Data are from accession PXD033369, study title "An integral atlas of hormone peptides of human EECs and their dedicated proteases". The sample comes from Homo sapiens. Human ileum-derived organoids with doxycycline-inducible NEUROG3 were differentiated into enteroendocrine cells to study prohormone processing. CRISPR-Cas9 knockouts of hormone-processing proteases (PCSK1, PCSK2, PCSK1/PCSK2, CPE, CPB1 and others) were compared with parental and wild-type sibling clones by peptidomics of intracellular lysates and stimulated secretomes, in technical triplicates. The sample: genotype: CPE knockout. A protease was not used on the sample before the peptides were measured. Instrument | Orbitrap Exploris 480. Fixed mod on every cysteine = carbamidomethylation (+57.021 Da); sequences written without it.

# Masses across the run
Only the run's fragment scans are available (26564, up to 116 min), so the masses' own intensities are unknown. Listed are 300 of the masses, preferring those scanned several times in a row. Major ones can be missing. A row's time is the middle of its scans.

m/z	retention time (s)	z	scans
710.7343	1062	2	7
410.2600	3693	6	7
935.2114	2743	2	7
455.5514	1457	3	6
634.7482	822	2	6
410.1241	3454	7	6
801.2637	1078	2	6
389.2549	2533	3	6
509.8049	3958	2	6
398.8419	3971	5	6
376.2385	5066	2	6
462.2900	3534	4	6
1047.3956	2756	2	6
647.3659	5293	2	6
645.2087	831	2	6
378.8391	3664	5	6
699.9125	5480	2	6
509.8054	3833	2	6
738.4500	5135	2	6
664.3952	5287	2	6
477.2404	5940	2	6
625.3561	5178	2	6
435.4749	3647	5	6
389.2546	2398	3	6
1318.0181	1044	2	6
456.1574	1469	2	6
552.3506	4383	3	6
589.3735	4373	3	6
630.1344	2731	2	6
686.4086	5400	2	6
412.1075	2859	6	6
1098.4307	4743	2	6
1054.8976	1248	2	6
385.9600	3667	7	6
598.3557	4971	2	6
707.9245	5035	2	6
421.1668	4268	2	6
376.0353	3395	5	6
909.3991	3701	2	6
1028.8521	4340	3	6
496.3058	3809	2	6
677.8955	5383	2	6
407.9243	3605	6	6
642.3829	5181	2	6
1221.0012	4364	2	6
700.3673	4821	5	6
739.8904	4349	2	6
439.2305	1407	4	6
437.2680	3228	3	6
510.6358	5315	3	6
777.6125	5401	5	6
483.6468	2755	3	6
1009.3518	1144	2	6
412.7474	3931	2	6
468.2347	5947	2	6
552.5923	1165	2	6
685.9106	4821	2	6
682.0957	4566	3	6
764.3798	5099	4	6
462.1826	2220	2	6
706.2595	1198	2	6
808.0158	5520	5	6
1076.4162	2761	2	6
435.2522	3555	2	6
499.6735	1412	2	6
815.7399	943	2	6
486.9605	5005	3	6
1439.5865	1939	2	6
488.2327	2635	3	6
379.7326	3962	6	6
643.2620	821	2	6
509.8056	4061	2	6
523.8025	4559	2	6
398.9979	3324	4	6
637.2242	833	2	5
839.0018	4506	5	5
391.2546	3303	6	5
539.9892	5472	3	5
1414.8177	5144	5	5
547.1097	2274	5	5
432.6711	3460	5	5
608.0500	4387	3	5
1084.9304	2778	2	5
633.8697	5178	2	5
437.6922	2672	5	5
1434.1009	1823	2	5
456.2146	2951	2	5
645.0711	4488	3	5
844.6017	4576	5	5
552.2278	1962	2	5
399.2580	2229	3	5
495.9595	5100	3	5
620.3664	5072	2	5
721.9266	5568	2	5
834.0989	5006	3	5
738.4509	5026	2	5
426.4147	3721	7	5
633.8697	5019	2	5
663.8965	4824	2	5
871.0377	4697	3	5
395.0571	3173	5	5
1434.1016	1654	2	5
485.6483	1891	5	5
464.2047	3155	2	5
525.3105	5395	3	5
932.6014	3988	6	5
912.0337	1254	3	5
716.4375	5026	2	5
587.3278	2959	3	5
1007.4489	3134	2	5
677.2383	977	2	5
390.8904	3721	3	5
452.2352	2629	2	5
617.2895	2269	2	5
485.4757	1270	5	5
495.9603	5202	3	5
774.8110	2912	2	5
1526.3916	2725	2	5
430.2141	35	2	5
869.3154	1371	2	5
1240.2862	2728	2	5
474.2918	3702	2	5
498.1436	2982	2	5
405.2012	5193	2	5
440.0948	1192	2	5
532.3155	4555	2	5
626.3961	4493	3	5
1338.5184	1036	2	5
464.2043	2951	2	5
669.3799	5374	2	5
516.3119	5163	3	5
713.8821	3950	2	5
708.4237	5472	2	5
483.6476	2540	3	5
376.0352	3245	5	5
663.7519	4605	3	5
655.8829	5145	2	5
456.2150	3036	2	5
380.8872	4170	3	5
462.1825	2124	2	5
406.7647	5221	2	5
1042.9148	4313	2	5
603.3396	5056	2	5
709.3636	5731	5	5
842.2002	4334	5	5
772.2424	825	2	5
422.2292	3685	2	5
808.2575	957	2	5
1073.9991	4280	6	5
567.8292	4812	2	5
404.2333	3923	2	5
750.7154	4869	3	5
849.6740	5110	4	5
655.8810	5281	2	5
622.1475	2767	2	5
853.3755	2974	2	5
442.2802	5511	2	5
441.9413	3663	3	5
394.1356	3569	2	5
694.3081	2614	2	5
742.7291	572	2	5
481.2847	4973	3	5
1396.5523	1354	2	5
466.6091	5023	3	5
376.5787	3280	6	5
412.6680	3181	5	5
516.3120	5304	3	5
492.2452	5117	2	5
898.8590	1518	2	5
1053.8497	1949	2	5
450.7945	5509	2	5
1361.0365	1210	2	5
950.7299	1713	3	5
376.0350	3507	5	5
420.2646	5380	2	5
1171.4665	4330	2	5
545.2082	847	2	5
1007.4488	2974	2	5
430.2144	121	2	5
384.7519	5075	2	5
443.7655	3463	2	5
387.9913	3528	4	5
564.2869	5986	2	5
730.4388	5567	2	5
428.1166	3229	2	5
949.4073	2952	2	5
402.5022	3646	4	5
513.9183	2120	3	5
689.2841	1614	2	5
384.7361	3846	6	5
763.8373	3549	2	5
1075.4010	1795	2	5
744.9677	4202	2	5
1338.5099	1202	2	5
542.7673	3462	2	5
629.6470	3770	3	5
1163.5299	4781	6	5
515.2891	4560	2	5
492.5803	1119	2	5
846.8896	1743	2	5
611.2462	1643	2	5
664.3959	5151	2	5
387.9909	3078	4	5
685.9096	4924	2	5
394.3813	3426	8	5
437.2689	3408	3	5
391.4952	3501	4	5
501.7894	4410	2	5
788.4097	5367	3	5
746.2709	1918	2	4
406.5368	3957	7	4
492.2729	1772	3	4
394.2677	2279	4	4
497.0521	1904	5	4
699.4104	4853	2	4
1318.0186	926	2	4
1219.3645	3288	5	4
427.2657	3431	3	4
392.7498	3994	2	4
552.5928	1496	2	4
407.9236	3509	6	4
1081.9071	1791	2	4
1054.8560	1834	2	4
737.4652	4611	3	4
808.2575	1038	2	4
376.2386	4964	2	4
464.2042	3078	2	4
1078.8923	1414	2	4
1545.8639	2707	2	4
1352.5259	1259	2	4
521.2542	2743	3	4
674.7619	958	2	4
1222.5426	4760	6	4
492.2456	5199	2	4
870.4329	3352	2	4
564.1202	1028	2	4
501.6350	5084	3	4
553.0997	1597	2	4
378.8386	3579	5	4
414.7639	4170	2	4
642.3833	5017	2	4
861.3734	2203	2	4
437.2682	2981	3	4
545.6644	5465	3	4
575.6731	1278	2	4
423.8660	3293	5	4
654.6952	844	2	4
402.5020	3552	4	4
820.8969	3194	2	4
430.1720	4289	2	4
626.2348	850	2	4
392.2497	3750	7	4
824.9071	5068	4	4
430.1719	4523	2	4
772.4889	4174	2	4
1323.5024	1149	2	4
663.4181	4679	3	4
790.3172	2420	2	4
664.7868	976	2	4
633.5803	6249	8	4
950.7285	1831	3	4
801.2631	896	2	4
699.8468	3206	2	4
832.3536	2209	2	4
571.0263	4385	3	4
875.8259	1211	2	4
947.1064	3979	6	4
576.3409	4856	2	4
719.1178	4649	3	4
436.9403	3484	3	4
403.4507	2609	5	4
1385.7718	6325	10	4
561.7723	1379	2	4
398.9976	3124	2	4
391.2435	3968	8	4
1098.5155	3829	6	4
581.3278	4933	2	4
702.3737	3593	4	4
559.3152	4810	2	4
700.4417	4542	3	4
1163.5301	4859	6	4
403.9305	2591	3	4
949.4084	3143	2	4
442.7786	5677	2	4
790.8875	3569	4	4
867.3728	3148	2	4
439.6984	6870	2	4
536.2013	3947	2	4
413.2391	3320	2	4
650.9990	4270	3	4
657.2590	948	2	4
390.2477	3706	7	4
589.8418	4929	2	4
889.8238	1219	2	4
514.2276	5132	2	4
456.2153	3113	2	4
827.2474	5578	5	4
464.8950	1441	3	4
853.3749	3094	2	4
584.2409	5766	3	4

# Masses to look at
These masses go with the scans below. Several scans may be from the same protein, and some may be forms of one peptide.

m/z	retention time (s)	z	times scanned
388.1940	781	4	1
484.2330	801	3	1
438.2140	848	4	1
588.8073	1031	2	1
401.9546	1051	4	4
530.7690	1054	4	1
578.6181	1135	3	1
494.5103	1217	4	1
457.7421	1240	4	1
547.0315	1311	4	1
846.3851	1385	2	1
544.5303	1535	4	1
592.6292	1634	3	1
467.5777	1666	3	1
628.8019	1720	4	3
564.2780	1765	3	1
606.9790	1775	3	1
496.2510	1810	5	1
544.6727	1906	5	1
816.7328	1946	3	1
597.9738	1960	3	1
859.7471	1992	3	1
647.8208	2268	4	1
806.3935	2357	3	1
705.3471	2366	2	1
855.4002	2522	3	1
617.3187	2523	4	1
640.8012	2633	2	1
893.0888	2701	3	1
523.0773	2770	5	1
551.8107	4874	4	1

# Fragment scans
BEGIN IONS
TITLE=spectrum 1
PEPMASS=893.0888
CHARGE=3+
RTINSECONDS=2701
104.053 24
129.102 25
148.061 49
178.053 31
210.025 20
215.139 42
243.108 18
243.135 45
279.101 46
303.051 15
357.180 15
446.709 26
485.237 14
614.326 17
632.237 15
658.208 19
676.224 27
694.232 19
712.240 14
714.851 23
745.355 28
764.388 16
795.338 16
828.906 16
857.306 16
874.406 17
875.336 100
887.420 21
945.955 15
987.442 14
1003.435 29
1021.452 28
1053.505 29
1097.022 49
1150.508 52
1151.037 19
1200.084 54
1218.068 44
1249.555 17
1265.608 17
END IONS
Putative peptide: LENQSSQAELKEAVEEPSSKDVME
Conf.: confident
Could also be: none found
Marked peaks: immonium M (104.053), y1 (148.061), a2 (215.139), int. NQ (243.108), b2 (243.135), y2 (279.101), b3 (357.180), y8^2 (446.709), b4 (485.237), b13^2 (714.851), b14^2 (764.388), b15^2 (828.906), y8-H2O (874.406), precursor-NH3^3 (887.420), y17^2 (945.955), b9 (987.442), y9-H2O (1003.435), y9 (1021.452), y19^2 (1053.505), y20^2 (1097.022), b22^2 (1200.084), y22^2 (1218.068), y11 (1249.555), b23^2 (1265.608)

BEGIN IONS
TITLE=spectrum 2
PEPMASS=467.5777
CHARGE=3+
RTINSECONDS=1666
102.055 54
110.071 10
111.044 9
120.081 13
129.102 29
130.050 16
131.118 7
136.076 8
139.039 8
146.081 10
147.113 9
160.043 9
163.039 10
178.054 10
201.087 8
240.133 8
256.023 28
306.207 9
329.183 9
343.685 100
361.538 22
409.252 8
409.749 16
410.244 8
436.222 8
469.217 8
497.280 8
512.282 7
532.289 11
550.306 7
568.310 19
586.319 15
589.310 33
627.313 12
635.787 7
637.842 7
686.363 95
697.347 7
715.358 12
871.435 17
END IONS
Putative peptide: EKGLSAEPGWQAK
Conf.: probable
Could also be: none found
Marked peaks: a1 (102.055), y1-H2O (129.102), y1 (147.113), int. AE (201.087), b2-H2O (240.133), y3-NH3 (329.183), y6^2 (343.685), b4-H2O (410.244), int. PGWQ (469.217), y4 (532.289), b6-H2O (568.310), b6 (586.319), y5 (589.310), y6 (686.363), b7-H2O (697.347), b7 (715.358)

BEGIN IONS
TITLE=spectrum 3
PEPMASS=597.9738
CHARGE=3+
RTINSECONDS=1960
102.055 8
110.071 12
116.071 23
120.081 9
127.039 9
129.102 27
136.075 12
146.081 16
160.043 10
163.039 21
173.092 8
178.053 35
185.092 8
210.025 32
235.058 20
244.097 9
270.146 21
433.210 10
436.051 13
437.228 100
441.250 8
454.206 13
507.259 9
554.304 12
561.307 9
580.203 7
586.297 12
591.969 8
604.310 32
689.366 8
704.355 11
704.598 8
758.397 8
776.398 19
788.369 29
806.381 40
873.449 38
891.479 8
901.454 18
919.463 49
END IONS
Putative peptide: TNTHPPASLPSQKYPGP
Conf.: confident
Could also be: none found
Marked peaks: immonium H (110.071), y1 (116.071), immonium Y (136.075), y2 (173.092), int. PS (185.092), y3 (270.146), y4 (433.210), y8^2 (437.228), int. PSQK (441.250), b4 (454.206), int. SQKY (507.259), y5 (561.307), precursor-H2O^3 (591.969), int. PSQKY (604.310), y6 (689.366), y7 (776.398), b8-H2O (788.369), b8 (806.381), y8 (873.449), b9-H2O (901.454), b9 (919.463)

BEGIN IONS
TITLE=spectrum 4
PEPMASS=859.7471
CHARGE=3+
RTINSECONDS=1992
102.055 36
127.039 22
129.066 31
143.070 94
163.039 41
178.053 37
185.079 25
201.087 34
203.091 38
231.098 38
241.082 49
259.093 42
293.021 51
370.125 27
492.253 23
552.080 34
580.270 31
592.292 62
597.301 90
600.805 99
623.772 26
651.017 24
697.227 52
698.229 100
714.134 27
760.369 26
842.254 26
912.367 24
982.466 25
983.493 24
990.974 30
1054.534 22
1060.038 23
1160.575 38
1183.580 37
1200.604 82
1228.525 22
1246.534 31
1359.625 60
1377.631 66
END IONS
Putative peptide: EEEATNTHPPASLPSQKYPGPQAE-[-0.9840]
Conf.: probable
Could also be: none found
Marked peaks: a1 (102.055), y1-H2O (129.066), int. EA (201.087), a2 (231.098), b2-H2O (241.082), b2 (259.093), b3-H2O (370.125), y6-NH3 (580.270), y11-NH3^2 (592.292), y6 (597.301), y11^2 (600.805), b12-H2O^2 (623.772), y7 (760.369), b8 (912.367), b18-NH3^2 (982.466), b18^2 (990.974), y20^2 (1060.038), y11-NH3 (1183.580), y11 (1200.604), b12-H2O (1246.534), b13-H2O (1359.625), b13 (1377.631)

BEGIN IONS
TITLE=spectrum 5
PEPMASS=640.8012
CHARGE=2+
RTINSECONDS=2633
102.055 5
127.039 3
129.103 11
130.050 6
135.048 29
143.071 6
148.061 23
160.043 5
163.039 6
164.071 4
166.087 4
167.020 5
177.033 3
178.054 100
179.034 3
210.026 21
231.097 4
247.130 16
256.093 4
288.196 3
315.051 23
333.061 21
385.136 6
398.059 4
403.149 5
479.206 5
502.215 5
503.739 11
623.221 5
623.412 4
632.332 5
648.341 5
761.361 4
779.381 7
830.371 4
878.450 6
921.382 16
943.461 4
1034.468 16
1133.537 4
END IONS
Putative peptide: GDTEVMKCIVE
Conf.: confident
Could also be: none found
Marked peaks: immonium E (102.055), y1-H2O (130.050), y1 (148.061), y2 (247.130), b3-H2O (256.093), b4-H2O (385.136), b4 (403.149), b5 (502.215), y5 (648.341), y6 (779.381), y7 (878.450), b8 (921.382), b9 (1034.468), b10 (1133.537)

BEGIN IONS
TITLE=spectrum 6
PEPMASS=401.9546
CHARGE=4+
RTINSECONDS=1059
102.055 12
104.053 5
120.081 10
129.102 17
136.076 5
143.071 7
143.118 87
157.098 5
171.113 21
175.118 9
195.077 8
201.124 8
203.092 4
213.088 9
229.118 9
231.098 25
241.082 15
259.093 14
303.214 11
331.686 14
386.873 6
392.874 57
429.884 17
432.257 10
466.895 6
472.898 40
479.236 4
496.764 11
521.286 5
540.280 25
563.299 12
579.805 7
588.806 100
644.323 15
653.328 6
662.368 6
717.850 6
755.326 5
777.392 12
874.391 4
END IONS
Putative peptide: AVEEPSSKDVMEKR
Conf.: confident
Could also be: none found
Marked peaks: immonium E (102.055), immonium M (104.053), a2 (143.118), b2 (171.113), y1 (175.118), int. VE-CO (201.124), int. VE (229.118), int. EE-CO (231.098), int. EE-H2O (241.082), int. EE (259.093), y2 (303.214), y5^2 (331.686), y10^3 (392.874), y3 (432.257), y8^2 (496.764), y9^2 (540.280), y4 (563.299), y10-H2O^2 (579.805), y10^2 (588.806), y11-H2O^2 (644.323), y11^2 (653.328), y5 (662.368), y12^2 (717.850), y6 (777.392)

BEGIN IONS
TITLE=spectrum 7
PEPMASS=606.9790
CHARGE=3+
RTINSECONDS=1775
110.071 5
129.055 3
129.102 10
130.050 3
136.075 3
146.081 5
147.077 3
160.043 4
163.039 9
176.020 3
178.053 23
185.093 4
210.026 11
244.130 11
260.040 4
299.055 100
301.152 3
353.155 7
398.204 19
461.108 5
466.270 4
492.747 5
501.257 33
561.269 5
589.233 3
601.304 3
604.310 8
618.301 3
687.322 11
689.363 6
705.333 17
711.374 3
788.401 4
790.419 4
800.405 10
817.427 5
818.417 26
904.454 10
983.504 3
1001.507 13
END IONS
Putative peptide: NTHPPASLPSQKYPGPQ
Conf.: confident
Could also be: none found
Marked peaks: immonium H (110.071), y1-NH3 (130.050), immonium Y (136.075), y1 (147.077), int. PS (185.093), y2 (244.130), y3 (301.152), b3 (353.155), y4 (398.204), int. PPASL (466.270), b10-H2O^2 (492.747), y9^2 (501.257), y5 (561.269), int. PSQKY (604.310), b6 (618.301), b7-H2O (687.322), y6 (689.363), b7 (705.333), b15^2 (788.401), a8 (790.419), b8-H2O (800.405), y7 (817.427), b8 (818.417), y8 (904.454), y9-H2O (983.504), y9 (1001.507)

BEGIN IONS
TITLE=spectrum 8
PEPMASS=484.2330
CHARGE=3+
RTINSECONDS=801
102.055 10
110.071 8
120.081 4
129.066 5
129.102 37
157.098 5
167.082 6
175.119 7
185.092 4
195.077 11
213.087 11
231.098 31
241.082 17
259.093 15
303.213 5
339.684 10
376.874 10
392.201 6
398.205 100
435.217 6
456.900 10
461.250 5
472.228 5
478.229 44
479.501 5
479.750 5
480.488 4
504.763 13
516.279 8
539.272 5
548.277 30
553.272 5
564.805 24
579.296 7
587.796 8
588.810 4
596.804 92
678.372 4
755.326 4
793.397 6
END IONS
Putative peptide: EEPSSKDVM[+15.9949]EKR
Conf.: confident
Could also be: none found
Marked peaks: a1 (102.055), int. PS-CO (157.098), int. PS-H2O (167.082), y1 (175.119), int. PS (185.092), a2 (231.098), b2-H2O (241.082), b2 (259.093), y2 (303.213), y5^2 (339.684), y10^3 (398.205), y7^2 (461.250), precursor-H2O^3 (478.229), y8^2 (504.763), y9-CH4SO^2 (516.279), y9-H2O^2 (539.272), y9^2 (548.277), y10-CH4SO^2 (564.805), y4 (579.296), y10-H2O^2 (587.796), y10^2 (596.804), y5 (678.372), b7-H2O (755.326), y6 (793.397)

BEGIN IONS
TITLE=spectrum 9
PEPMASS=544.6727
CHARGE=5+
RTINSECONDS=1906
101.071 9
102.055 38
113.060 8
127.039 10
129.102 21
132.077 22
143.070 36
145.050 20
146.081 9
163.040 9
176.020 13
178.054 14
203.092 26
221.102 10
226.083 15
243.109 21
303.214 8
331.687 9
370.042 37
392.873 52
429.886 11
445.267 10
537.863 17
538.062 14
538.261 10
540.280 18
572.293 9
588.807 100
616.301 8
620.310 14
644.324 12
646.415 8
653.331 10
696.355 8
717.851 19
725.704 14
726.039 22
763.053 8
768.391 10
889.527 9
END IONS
Relative to scan 6, this peptide measures about 1114.54 Da heavier. Shared peaks include scan 6's y2, y5^2, y9^2, y10^2, y10^3, y11^2 and y12^2.
Putative peptide: NQSSQAELKEAVEEPSSKDVMEKR
Conf.: probable
Could also be: none found
Marked peaks: immonium Q (101.071), immonium E (102.055), b2-NH3 (226.083), b2 (243.109), y2 (303.214), y5^2 (331.687), y10^3 (392.873), y9^2 (540.280), y10^2 (588.807), y11-H2O^2 (644.324), y11^2 (653.331), y12^2 (717.851), y19^3 (725.704), y19^3 iso1 (726.039), y20^3 (768.391)

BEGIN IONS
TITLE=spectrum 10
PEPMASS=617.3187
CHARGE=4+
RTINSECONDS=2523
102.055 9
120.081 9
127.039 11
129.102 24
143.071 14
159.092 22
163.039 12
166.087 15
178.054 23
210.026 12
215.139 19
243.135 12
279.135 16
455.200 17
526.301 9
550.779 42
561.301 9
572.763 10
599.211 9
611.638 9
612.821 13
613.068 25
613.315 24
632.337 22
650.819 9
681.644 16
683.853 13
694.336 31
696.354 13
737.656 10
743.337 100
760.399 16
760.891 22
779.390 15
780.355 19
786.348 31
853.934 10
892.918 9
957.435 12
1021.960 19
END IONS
Putative peptide: [-17.0265]-QGLVDREKGLSAEPGWQAKREE
Conf.: probable
Could also be: none found
Marked peaks: immonium E (102.055), immonium W (159.092), y9^2 (550.779), y4 (561.301), y5 (632.337), y11^2 (650.819), b13^2 (683.853), y12^2 (694.336), y6 (760.399), b15^2 (760.891), y14^2 (779.390), b16^2 (853.934)

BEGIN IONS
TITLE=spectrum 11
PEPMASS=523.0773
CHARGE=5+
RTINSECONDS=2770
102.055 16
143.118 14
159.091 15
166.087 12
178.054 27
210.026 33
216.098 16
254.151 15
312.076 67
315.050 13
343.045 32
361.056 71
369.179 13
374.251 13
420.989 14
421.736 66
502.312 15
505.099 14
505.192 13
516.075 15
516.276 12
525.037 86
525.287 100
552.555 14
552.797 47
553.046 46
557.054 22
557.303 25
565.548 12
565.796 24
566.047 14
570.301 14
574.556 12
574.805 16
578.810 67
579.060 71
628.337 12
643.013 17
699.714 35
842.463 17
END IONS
Putative peptide: EGLSQGLVDREKGLSAEPGWQAKR
Conf.: possible
Could also be: none found
Marked peaks: a1 (102.055), immonium W (159.091), b4-H2O (369.179), y3 (374.251), y7^2 (421.736), y4 (502.312), y17^3 (643.013), y19^3 (699.714), y7 (842.463)

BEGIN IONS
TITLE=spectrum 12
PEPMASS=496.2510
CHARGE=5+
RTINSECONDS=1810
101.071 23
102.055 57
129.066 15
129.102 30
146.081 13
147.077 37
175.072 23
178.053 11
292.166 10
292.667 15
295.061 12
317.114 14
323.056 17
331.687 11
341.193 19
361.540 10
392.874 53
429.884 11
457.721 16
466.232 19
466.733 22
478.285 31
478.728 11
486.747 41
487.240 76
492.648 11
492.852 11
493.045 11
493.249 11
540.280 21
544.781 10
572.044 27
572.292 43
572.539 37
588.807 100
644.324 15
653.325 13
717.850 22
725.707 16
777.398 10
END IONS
Compared with scan 9, this peptide measures about 242.11 Da lighter. Shared peaks include scan 9's y5^2, y9^2, y10^2, y10^3, y11^2, y12^2 and y19^3.
Putative peptide: SSQAELKEAVEEPSSKDVMEKR
Conf.: probable
Could also be: none found
Marked peaks: immonium Q (101.071), immonium E (102.055), a2 (147.077), b2 (175.072), y5^2 (331.687), y10^3 (392.874), precursor-H2O^5 (492.648), precursor-H2O^5 iso1 (492.852), y9^2 (540.280), y10^2 (588.807), y11-H2O^2 (644.324), y11^2 (653.325), y12^2 (717.850), y19^3 (725.707), y6 (777.398)

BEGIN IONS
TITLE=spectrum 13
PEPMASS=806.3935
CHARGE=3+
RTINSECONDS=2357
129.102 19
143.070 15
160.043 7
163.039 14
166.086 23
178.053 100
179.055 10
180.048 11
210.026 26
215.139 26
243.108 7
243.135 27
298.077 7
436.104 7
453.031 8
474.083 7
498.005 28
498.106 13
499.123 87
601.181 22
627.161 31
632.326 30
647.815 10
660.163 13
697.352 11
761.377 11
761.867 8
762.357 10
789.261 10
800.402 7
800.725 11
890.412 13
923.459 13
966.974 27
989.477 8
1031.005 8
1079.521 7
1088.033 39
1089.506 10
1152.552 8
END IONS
Against scan 1, the neutral mass is about 260.09 Da lighter. Shared peaks include that scan's b2. Moved by the same mass, divided by the ion's charge: scan 1's y9 to 761.377 (y7 here), y11 to 989.477 (y9 here), y19^2 to 923.459 (y17^2 here), y20^2 to 966.974 (y18^2 here), y22^2 to 1088.033 (y20^2 here).
Putative peptide: LENQSSQAELKEAVEEPSSKDV
Conf.: probable
Could also be: none found
Marked peaks: a2 (215.139), b2 (243.135), y6 (632.326), y7 (761.377), precursor-H2O^3 (800.402), precursor-NH3^3 (800.725), y8 (890.412), y17^2 (923.459), y18^2 (966.974), y9 (989.477), y19^2 (1031.005), y20-NH3^2 (1079.521), y20^2 (1088.033), y21^2 (1152.552)

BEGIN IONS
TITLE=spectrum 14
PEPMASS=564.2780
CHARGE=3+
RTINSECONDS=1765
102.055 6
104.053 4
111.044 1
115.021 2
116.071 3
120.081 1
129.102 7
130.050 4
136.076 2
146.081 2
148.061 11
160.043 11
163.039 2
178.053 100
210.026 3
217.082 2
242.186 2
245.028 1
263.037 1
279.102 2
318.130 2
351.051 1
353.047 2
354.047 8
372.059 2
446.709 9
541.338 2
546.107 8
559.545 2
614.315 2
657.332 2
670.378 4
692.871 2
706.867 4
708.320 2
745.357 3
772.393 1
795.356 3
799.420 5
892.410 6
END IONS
Against scan 1, the neutral mass is about 986.43 Da lighter. Recurring here: scan 1's y1, y2 and y8^2. Moved by the same mass, divided by the ion's charge: that scan's b22^2 to 706.867 (b13^2 here), b23^2 to 772.393 (b14^2 here).
Putative peptide: LKEAVEEPSSKDVME
Conf.: confident
Could also be: none found
Marked peaks: immonium E (102.055), immonium M (104.053), y1-H2O (130.050), y1 (148.061), b2 (242.186), y2 (279.102), y8^2 (446.709), b5 (541.338), int. PSSKDV (614.315), b12^2 (657.332), b6 (670.378), b13^2 (706.867), y6 (708.320), b14^2 (772.393), y7 (795.356), b7 (799.420), y8 (892.410)

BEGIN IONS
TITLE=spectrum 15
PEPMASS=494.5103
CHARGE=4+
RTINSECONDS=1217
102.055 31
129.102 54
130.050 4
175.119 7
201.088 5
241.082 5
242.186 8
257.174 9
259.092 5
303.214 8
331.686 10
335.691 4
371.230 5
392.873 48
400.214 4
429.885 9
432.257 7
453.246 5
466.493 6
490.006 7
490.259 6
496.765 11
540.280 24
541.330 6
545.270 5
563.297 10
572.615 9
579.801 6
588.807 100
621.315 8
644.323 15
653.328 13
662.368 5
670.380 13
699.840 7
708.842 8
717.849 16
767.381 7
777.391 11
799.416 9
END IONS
Relative to scan 14, the neutral mass is about 284.20 Da heavier. Recurring here: that scan's b2, b5, b6 and b7. Shifted by that mass, divided by the ion's charge: that scan's y1 to 432.257 (y3 here), y2 to 563.297 (y4 here), y8^2 to 588.807 (y10^2 here).
Putative peptide: LKEAVEEPSSKDVMEKR
Conf.: confident
Could also be: none found
Marked peaks: immonium E (102.055), y1 (175.119), int. EA (201.088), int. EE-H2O (241.082), b2 (242.186), int. EE (259.092), y2 (303.214), y5^2 (331.686), b6^2 (335.691), b3 (371.230), y10^3 (392.873), b7^2 (400.214), y3 (432.257), y7^2 (453.246), precursor-H2O^4 (490.006), precursor-H2O^4 iso1 (490.259), y8^2 (496.765), y9^2 (540.280), b5 (541.330), y4 (563.297), y10-H2O^2 (579.801), y10^2 (588.807), y16^3 (621.315), y11-H2O^2 (644.323), y11^2 (653.328), y5 (662.368), b6 (670.380), y12-H2O^2 (708.842), y12^2 (717.849), y13^2 (767.381), y6 (777.391), b7 (799.416)

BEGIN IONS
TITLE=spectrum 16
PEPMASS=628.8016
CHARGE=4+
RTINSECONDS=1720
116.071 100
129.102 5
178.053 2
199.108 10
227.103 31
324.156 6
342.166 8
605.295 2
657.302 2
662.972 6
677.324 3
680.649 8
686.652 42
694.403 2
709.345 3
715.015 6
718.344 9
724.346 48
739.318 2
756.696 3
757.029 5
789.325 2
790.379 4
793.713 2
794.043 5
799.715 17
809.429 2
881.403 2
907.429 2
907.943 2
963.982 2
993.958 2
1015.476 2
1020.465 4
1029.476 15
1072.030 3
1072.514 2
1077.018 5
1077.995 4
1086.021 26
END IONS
Putative peptide: EDSKEAEKSGEATDGARPQALPEP
Conf.: probable
Could also be: none found
Marked peaks: y1 (116.071), y2-H2O (227.103), y3-H2O (324.156), y3 (342.166), b19^3 (662.972), b20^3 (686.652), b21^3 (724.346), b14^2 (739.318), b22^3 (756.696), b22^3 iso1 (757.029), b7 (789.325), b23^3 (799.715), b17^2 (881.403), b19^2 (993.958), b20-H2O^2 (1020.465), b20^2 (1029.476), b21-H2O^2 (1077.018), b21^2 (1086.021)

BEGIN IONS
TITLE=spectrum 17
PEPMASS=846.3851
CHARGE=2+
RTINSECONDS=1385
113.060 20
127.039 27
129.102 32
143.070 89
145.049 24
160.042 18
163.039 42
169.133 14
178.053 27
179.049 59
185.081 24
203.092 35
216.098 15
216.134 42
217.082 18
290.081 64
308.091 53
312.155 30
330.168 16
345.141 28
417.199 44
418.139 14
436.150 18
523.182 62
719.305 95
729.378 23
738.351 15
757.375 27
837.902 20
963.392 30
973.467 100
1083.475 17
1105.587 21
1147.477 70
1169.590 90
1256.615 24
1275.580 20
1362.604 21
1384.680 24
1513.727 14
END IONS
Putative peptide: DTLSKPSPM[+15.9949]PVSQEC
Conf.: confident
Could also be: none found
Marked peaks: y1 (179.049), int. SQ (216.098), int. SK (216.134), b2 (217.082), y2-H2O (290.081), y2 (308.091), b3-H2O (312.155), b3 (330.168), int. SQE (345.141), b4 (417.199), y3-H2O (418.139), y3 (436.150), y4 (523.182), y6 (719.305), b7 (729.378), y13^2 (738.351), y8 (963.392), b9 (973.467), y10-CH4SO (1083.475), b11-CH4SO (1105.587), y10 (1147.477), b11 (1169.590), b12 (1256.615), y11 (1275.580), y12 (1362.604), b13 (1384.680), b14 (1513.727)

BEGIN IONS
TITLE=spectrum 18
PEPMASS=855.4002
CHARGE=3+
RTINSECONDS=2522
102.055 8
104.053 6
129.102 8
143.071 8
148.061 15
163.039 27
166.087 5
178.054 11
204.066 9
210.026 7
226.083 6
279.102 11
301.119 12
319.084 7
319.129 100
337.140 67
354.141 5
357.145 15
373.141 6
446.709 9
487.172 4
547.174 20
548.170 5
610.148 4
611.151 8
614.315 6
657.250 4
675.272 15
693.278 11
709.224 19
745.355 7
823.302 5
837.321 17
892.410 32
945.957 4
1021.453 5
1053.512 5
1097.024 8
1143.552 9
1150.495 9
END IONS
Compared with scan 1, this peptide measures about 113.07 Da lighter. Recurring here: that scan's y1, y2, y8^2, y9, y17^2 and y20^2. Shifted by that mass, divided by the ion's charge: that scan's b22^2 to 1143.552 (b21^2 here).
Putative peptide: ENQSSQAELKEAVEEPSSKDVME
Conf.: probable
Could also be: none found
Marked peaks: a1 (102.055), immonium M (104.053), y1 (148.061), b2-H2O (226.083), y2 (279.102), b3-H2O (354.141), y8^2 (446.709), int. PSSKDV (614.315), b6-NH3 (657.250), y8 (892.410), y17^2 (945.957), y9 (1021.453), y20^2 (1097.024), b21^2 (1143.552), y10 (1150.495)

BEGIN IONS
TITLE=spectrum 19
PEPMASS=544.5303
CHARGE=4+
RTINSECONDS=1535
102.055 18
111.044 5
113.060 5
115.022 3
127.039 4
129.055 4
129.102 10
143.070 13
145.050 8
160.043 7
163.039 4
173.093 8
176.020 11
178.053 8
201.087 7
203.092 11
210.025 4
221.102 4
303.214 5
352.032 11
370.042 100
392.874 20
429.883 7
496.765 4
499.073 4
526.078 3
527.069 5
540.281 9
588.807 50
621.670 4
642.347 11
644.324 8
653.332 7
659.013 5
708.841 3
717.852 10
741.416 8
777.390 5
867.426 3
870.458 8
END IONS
Relative to scan 15, this peptide measures about 200.08 Da heavier. Shared peaks include that scan's y2, y6, y8^2, y9^2, y10^2, y10^3, y11^2 and y12^2. Moved by the same mass, divided by the ion's charge: that scan's b5 to 741.416 (b7 here), b6 to 870.458 (b8 here), y13^2 to 867.426 (y15^2 here).
Putative peptide: AELKEAVEEPSSKDVMEKR
Conf.: confident
Could also be: none found
Marked peaks: immonium E (102.055), a2 (173.093), b2 (201.087), y2 (303.214), y10^3 (392.874), y8^2 (496.765), y9^2 (540.281), y10^2 (588.807), b6 (642.347), y11-H2O^2 (644.324), y11^2 (653.332), y17^3 (659.013), y12-H2O^2 (708.841), y12^2 (717.852), b7 (741.416), y6 (777.390), y15^2 (867.426), b8 (870.458)

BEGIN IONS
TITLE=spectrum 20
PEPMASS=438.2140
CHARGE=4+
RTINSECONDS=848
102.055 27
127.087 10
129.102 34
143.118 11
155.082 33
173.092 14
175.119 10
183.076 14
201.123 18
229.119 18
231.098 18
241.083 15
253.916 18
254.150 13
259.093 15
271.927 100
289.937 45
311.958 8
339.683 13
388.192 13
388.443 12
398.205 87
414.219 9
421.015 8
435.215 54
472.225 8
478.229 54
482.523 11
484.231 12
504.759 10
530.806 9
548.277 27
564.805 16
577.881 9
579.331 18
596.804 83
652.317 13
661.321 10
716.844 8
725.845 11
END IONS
Against scan 8, this peptide measures about 299.15 Da heavier. Shared peaks include scan 8's y1, y5^2, y8^2, y9^2, y10^2 and y10^3.
Putative peptide: EAVEEPSSKDVM[+15.9949]EKR
Conf.: confident
Could also be: none found
Marked peaks: a1 (102.055), a2 (173.092), y1 (175.119), b2-H2O (183.076), y5^2 (339.683), y6-H2O^2 (388.192), y10^3 (398.205), y12^3 (484.231), y8^2 (504.759), y9^2 (548.277), y10-CH4SO^2 (564.805), y10^2 (596.804), y11-H2O^2 (652.317), y11^2 (661.321), y12-H2O^2 (716.844), y12^2 (725.845)

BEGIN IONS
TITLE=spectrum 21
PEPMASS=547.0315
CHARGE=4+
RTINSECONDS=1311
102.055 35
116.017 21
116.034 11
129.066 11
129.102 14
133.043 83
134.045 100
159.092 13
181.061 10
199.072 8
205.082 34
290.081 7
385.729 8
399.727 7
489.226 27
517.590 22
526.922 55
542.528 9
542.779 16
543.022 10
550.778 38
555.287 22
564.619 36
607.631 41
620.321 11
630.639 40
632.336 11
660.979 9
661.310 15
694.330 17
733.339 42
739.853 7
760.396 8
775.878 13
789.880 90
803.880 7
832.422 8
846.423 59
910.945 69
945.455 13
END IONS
Against scan 10, the neutral mass is about 281.15 Da lighter. The peaks in common include that scan's y5, y6, y9^2 and y12^2. Shifted by that mass, divided by the ion's charge: scan 10's b15^2 to 620.321 (b12^2 here).
Putative peptide: VDREKGLSAEPGWQAKREE
Conf.: probable
Could also be: none found
Marked peaks: immonium E (102.055), immonium W (159.092), b7^2 (399.727), precursor-H2O^4 (542.528), precursor-NH3^4 (542.779), y9^2 (550.778), b12^2 (620.321), y5 (632.336), y12^2 (694.330), y6 (760.396)

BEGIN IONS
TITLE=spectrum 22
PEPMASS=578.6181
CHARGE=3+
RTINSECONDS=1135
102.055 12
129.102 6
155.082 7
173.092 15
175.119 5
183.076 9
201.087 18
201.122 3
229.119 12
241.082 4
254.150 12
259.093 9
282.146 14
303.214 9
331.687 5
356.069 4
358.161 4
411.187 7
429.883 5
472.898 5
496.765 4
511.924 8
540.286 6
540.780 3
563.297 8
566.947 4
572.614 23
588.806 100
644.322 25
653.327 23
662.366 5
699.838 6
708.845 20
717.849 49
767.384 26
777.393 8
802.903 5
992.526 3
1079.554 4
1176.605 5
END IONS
Compared with scan 20, the neutral mass is about 15.99 Da lighter. The peaks in common include that scan's y1. Shifted by that mass, divided by the ion's charge: that scan's y5^2 to 331.687, y8^2 to 496.765, y10^2 to 588.806, y11^2 to 653.327, y12^2 to 717.849.
Putative peptide: EAVEEPSSKDVMEKR
Conf.: confident
Could also be: none found
Marked peaks: a1 (102.055), a2 (173.092), y1 (175.119), b2-H2O (183.076), b2 (201.087), int. VE-CO (201.122), int. VE (229.119), int. EE-H2O (241.082), int. EE (259.093), b3-H2O (282.146), y2 (303.214), y5^2 (331.687), int. VEE (358.161), b4-H2O (411.187), y8^2 (496.765), y13^3 (511.924), y4 (563.297), precursor-H2O^3 (572.614), y10^2 (588.806), y11-H2O^2 (644.322), y11^2 (653.327), y5 (662.366), y12-H2O^2 (708.845), y12^2 (717.849), y13^2 (767.384), y6 (777.393), y14^2 (802.903), y8 (992.526), y9 (1079.554), y10 (1176.605)

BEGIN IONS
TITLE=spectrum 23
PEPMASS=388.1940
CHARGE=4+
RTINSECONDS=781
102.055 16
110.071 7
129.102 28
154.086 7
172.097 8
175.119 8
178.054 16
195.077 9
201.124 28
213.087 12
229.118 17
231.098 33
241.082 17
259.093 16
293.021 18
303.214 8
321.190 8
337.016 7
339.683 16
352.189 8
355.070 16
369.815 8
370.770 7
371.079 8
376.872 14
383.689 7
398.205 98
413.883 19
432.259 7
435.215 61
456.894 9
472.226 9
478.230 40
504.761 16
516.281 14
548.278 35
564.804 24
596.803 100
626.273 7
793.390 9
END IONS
Compared with scan 8, the neutral mass is about 99.07 Da heavier. Recurring here: scan 8's y1, y2, y5^2, y6, y8^2, y9^2, y10^2 and y10^3.
Putative peptide: VEEPSSKDVM[+15.9949]EKR
Conf.: confident
Could also be: none found
Marked peaks: immonium E (102.055), y1 (175.119), a2 (201.124), b2 (229.118), int. EE-CO (231.098), int. EE-H2O (241.082), int. EE (259.093), y2 (303.214), y5^2 (339.683), precursor-H2O^4 (383.689), y10^3 (398.205), y3 (432.259), y8^2 (504.761), y9-CH4SO^2 (516.281), y9^2 (548.278), y10-CH4SO^2 (564.804), y10^2 (596.803), y6 (793.390)

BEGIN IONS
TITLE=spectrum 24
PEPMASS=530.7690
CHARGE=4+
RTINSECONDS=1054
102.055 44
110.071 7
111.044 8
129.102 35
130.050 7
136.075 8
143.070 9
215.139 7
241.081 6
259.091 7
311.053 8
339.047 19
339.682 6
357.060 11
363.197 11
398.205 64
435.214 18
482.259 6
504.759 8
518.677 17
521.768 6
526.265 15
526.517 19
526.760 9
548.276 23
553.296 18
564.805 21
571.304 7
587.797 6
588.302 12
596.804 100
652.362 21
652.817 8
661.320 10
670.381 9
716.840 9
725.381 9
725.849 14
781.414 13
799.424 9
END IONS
Compared with scan 20, this peptide measures about 370.22 Da heavier. The peaks in common include scan 20's y5^2, y8^2, y9^2, y10^2, y10^3, y11^2 and y12^2.
Putative peptide: ELKEAVEEPSSKDVM[+15.9949]EKR
Conf.: probable
Could also be: none found
Marked peaks: a1 (102.055), a2 (215.139), int. EE-H2O (241.081), int. EE (259.091), y5^2 (339.682), y10^3 (398.205), b4-H2O (482.259), y8^2 (504.759), precursor-H2O^4 (526.265), precursor-NH3^4 (526.517), y9^2 (548.276), b5-H2O (553.296), y10-CH4SO^2 (564.805), b5 (571.304), y10-H2O^2 (587.797), y10-NH3^2 (588.302), y10^2 (596.804), b6-H2O (652.362), y11-NH3^2 (652.817), y11^2 (661.320), b6 (670.381), y12-H2O^2 (716.840), y12^2 (725.849), b7-H2O (781.414), b7 (799.424)

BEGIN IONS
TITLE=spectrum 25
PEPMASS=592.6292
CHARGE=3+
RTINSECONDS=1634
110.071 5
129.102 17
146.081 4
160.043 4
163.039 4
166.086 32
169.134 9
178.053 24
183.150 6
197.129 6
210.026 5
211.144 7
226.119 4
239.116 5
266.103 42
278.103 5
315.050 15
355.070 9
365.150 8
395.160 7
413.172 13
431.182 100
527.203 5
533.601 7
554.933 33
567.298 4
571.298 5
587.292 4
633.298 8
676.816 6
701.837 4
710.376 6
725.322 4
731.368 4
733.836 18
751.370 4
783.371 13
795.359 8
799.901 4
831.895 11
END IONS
Putative peptide: LPVNSPMNKGDTEVM[+15.9949]K
Conf.: probable
Could also be: none found
Marked peaks: y1-H2O (129.102), a2 (183.150), b2 (211.144), y15^3 (554.933), precursor-CH4SO^3 (571.298), y11^2 (633.298), y12^2 (676.816), y13-CH4SO^2 (701.837), y13-NH3^2 (725.322), y13^2 (733.836), y14-CH4SO^2 (751.370), y14^2 (783.371), y7 (795.359), y15-CH4SO^2 (799.901), y15^2 (831.895)

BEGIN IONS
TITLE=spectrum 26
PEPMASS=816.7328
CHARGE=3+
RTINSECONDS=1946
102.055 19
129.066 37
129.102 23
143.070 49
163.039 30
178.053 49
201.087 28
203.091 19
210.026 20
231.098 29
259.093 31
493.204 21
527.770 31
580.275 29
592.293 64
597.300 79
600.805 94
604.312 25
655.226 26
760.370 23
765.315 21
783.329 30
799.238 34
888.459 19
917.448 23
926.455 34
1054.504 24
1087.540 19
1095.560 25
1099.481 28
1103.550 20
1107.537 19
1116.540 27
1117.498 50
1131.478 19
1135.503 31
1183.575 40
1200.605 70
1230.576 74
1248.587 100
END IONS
Compared with scan 4, the neutral mass is about 129.04 Da lighter. The peaks in common include that scan's b2, y6, y7, y11 and y11^2. Moved by the same mass, divided by the ion's charge: that scan's b8 to 783.329 (b7 here), b13 to 1248.587 (b12 here), b18^2 to 926.455 (b17^2 here).
Putative peptide: EEATNTHPPASLPSQKYPGPQAE-[-0.9840]
Conf.: probable
Could also be: none found
Marked peaks: a1 (102.055), y1-H2O (129.066), int. EA (201.087), a2 (231.098), b2 (259.093), y6-NH3 (580.275), y11-NH3^2 (592.293), y6 (597.300), y11^2 (600.805), int. PSQKY (604.312), y7 (760.370), b7-H2O (765.315), b7 (783.329), y8 (888.459), b17-H2O^2 (917.448), b17^2 (926.455), y21^2 (1095.560), y10 (1103.550), b21-NH3^2 (1107.537), b11-H2O (1117.498), b11 (1135.503), y11-NH3 (1183.575), y11 (1200.605), b12-H2O (1230.576), b12 (1248.587)

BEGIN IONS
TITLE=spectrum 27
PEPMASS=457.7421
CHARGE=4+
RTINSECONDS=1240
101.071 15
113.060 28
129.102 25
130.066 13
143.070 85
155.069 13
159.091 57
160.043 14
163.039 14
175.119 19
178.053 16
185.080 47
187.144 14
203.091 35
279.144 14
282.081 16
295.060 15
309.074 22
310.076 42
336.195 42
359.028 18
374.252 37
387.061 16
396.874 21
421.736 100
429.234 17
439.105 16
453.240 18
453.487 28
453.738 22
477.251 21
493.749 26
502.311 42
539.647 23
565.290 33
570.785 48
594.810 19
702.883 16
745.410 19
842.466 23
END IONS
Putative peptide: DREKGLSAEPGWQAKR
Conf.: confident
Could also be: none found
Marked peaks: immonium Q (101.071), immonium W (159.091), y1 (175.119), y3 (374.252), y7^2 (421.736), b8^2 (429.234), precursor-H2O^4 (453.240), precursor-NH3^4 (453.487), precursor-NH3^4 iso1 (453.738), y8-H2O^2 (477.251), b9^2 (493.749), y4 (502.311), y10^2 (565.290), b11^2 (570.785), y6 (745.410), y7 (842.466)

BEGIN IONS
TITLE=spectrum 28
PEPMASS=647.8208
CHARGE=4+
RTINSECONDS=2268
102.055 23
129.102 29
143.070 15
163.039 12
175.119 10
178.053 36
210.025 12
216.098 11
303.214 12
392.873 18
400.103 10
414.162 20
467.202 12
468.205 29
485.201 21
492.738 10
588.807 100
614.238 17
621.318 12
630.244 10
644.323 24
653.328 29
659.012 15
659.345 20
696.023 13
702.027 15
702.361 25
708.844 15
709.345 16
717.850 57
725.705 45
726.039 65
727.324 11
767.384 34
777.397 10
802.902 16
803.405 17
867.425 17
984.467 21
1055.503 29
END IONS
Relative to scan 12, this peptide measures about 111.04 Da heavier. Shared peaks include that scan's y6, y10^2, y10^3, y11^2, y12^2 and y19^3.
Putative peptide: [-17.0265]-QSSQAELKEAVEEPSSKDVMEKR
Conf.: confident
Could also be: none found
Marked peaks: immonium E (102.055), y1 (175.119), int. SQ (216.098), y2 (303.214), y10^3 (392.873), b4 (414.162), b5 (485.201), b9^2 (492.738), y10^2 (588.807), b6 (614.238), y16^3 (621.318), y11-H2O^2 (644.323), y11^2 (653.328), y17^3 (659.012), y17^3 iso1 (659.345), y18^3 (702.027), y18^3 iso1 (702.361), y12-H2O^2 (708.844), y12-H2O^2 iso1 (709.345), y12^2 (717.850), y19^3 (725.705), y19^3 iso1 (726.039), b7 (727.324), y13^2 (767.384), y6 (777.397), y14^2 (802.902), y14^2 iso1 (803.405), y15^2 (867.425), b9 (984.467), b10 (1055.503)

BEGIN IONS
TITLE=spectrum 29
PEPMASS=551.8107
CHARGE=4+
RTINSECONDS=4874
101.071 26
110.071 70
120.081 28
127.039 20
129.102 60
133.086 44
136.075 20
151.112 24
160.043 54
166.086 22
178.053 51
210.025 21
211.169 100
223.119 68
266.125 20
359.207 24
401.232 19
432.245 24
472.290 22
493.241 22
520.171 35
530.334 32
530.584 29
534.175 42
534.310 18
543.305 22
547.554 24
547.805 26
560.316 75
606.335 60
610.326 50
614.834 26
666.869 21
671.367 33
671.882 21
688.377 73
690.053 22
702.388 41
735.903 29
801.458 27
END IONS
Putative peptide: HQNLLKELQDLALQGAKER
Conf.: confident
Could also be: none found
Marked peaks: immonium Q (101.071), immonium H (110.071), b2 (266.125), b6-NH3^2 (359.207), y7^2 (401.232), b7^2 (432.245), precursor-NH3^4 (547.554), precursor-NH3^4 iso1 (547.805), y5 (560.316), b5 (606.335), b10^2 (610.326), y11^2 (614.834), b11^2 (666.869), y6 (688.377), b12^2 (702.388), y13^2 (735.903), y7 (801.458)

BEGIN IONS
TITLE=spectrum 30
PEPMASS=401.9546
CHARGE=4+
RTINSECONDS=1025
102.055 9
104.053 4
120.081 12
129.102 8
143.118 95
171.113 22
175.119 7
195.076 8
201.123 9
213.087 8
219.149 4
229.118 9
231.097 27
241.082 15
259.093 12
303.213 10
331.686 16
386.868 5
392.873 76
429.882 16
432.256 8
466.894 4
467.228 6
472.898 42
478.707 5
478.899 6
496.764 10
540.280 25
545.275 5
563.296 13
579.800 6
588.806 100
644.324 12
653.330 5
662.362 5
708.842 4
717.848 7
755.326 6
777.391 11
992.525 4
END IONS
The same precursor as scan 6. Recurring here: scan 6's y5^2, y6, y8^2, y9^2, y10^2, y10^3, y11^2 and y12^2.
Putative peptide: AVEEPSSKDVMEKR
Conf.: confident
Could also be: none found
Marked peaks: immonium E (102.055), immonium M (104.053), a2 (143.118), b2 (171.113), y1 (175.119), int. VE-CO (201.123), int. VE (229.118), int. EE-CO (231.097), int. EE-H2O (241.082), int. EE (259.093), y2 (303.213), y5^2 (331.686), y10^3 (392.873), y3 (432.256), y12^3 (478.899), y8^2 (496.764), y9^2 (540.280), y4 (563.296), y10-H2O^2 (579.800), y10^2 (588.806), y11-H2O^2 (644.324), y11^2 (653.330), y5 (662.362), y12-H2O^2 (708.842), y12^2 (717.848), y6 (777.391), y8 (992.525)

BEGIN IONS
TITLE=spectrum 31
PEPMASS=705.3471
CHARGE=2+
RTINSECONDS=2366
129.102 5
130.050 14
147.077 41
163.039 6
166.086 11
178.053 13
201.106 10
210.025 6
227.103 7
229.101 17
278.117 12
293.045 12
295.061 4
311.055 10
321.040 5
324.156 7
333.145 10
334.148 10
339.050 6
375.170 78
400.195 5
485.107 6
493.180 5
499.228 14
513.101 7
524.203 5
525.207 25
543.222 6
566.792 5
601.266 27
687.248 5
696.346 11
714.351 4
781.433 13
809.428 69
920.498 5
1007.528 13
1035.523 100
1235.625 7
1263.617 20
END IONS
Putative peptide: DGARPQALPEPMQ
Conf.: confident
Could also be: none found
Marked peaks: y1-NH3 (130.050), y1 (147.077), int. PM-CO (201.106), int. PE (227.103), int. PM (229.101), y2 (278.117), int. PEP (324.156), y3 (375.170), b4 (400.195), b11^2 (566.792), y5 (601.266), b7 (696.346), y6 (714.351), a8 (781.433), b8 (809.428), a10 (1007.528), b10 (1035.523), a12 (1235.625), b12 (1263.617)

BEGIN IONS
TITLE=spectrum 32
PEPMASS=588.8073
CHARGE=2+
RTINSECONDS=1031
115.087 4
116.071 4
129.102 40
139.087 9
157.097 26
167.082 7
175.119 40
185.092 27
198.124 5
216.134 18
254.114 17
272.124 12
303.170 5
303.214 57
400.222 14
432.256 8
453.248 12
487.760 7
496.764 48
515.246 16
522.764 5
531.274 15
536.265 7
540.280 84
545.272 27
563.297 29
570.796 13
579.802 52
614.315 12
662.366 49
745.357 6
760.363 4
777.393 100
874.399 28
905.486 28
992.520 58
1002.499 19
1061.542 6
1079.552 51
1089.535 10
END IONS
Against scan 6, this peptide measures about 428.19 Da lighter. Recurring here: scan 6's y1, y2, y3, y4, y5, y6, y8^2 and y9^2.
Putative peptide: PSSKDVMEKR
Conf.: confident
Could also be: none found
Marked peaks: a2 (157.097), b2-H2O (167.082), y1 (175.119), b2 (185.092), int. SK-H2O (198.124), int. SK (216.134), b3-H2O (254.114), b3 (272.124), y2 (303.214), b4 (400.222), y3 (432.256), y7^2 (453.248), y8-H2O^2 (487.760), y8^2 (496.764), b5 (515.246), y9-H2O^2 (531.274), y9^2 (540.280), y4 (563.297), precursor-H2O^2 (579.802), b6 (614.315), y5 (662.366), b7 (745.357), y6-NH3 (760.363), y6 (777.393), b8 (874.399), y7 (905.486), y8 (992.520), b9 (1002.499), y9-H2O (1061.542), y9 (1079.552)

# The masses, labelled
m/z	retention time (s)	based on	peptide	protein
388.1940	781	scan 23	VEEPSSKDVM[+15.9949]EKR	CHGA
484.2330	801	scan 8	EEPSSKDVM[+15.9949]EKR	CHGA
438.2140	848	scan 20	EAVEEPSSKDVM[+15.9949]EKR	CHGA
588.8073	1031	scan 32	PSSKDVMEKR	CHGA
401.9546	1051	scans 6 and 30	AVEEPSSKDVMEKR	CHGA
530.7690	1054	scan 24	ELKEAVEEPSSKDVM[+15.9949]EKR	CHGA
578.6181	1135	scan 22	EAVEEPSSKDVMEKR	CHGA
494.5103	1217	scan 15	LKEAVEEPSSKDVMEKR	CHGA
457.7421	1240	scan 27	DREKGLSAEPGWQAKR	CHGA
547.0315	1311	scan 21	VDREKGLSAEPGWQAKREE	CHGA
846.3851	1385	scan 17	DTLSKPSPM[+15.9949]PVSQEC	CHGA
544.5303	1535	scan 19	AELKEAVEEPSSKDVMEKR	CHGA
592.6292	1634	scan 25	LPVNSPMNKGDTEVM[+15.9949]K	CHGA
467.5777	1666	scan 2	EKGLSAEPGWQAK	CHGA
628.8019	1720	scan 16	EDSKEAEKSGEATDGARPQALPEP	CHGA
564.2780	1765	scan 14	LKEAVEEPSSKDVME	CHGA
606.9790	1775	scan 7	NTHPPASLPSQKYPGPQ	CHGA
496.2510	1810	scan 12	SSQAELKEAVEEPSSKDVMEKR	CHGA
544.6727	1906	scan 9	NQSSQAELKEAVEEPSSKDVMEKR	CHGA
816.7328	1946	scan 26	EEATNTHPPASLPSQKYPGPQAE-[-0.9840]	CHGA
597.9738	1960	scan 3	TNTHPPASLPSQKYPGP	CHGA
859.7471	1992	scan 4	EEEATNTHPPASLPSQKYPGPQAE-[-0.9840]	CHGA
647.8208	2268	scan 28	[-17.0265]-QSSQAELKEAVEEPSSKDVMEKR	CHGA
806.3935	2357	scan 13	LENQSSQAELKEAVEEPSSKDV	CHGA
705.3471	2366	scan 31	DGARPQALPEPMQ	CHGA
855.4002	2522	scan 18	ENQSSQAELKEAVEEPSSKDVME	CHGA
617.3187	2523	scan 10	[-17.0265]-QGLVDREKGLSAEPGWQAKREE	CHGA
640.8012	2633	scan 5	GDTEVMKCIVE	CHGA
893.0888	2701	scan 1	LENQSSQAELKEAVEEPSSKDVME	CHGA
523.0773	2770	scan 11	EGLSQGLVDREKGLSAEPGWQAKR (uncertain)	CHGA, if the peptide is right
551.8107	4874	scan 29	HQNLLKELQDLALQGAKER	CHGA

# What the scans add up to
- Scans 1, 2, 3, 4, 5, 6, 7, 8, 9, 10, 12, 13, 14, 15, 16, 17, 18, 19, 20, 21, 22, 23, 24, 25, 26, 27, 28, 29, 30, 31 and 32: 29 peptides of Chromogranin-A (CHGA, P10645). These scans cover residues 19-38, 42-56, 72-90, 108-159, 177-200 and 208-229 of its 457 residues. Scan 11 may belong here too.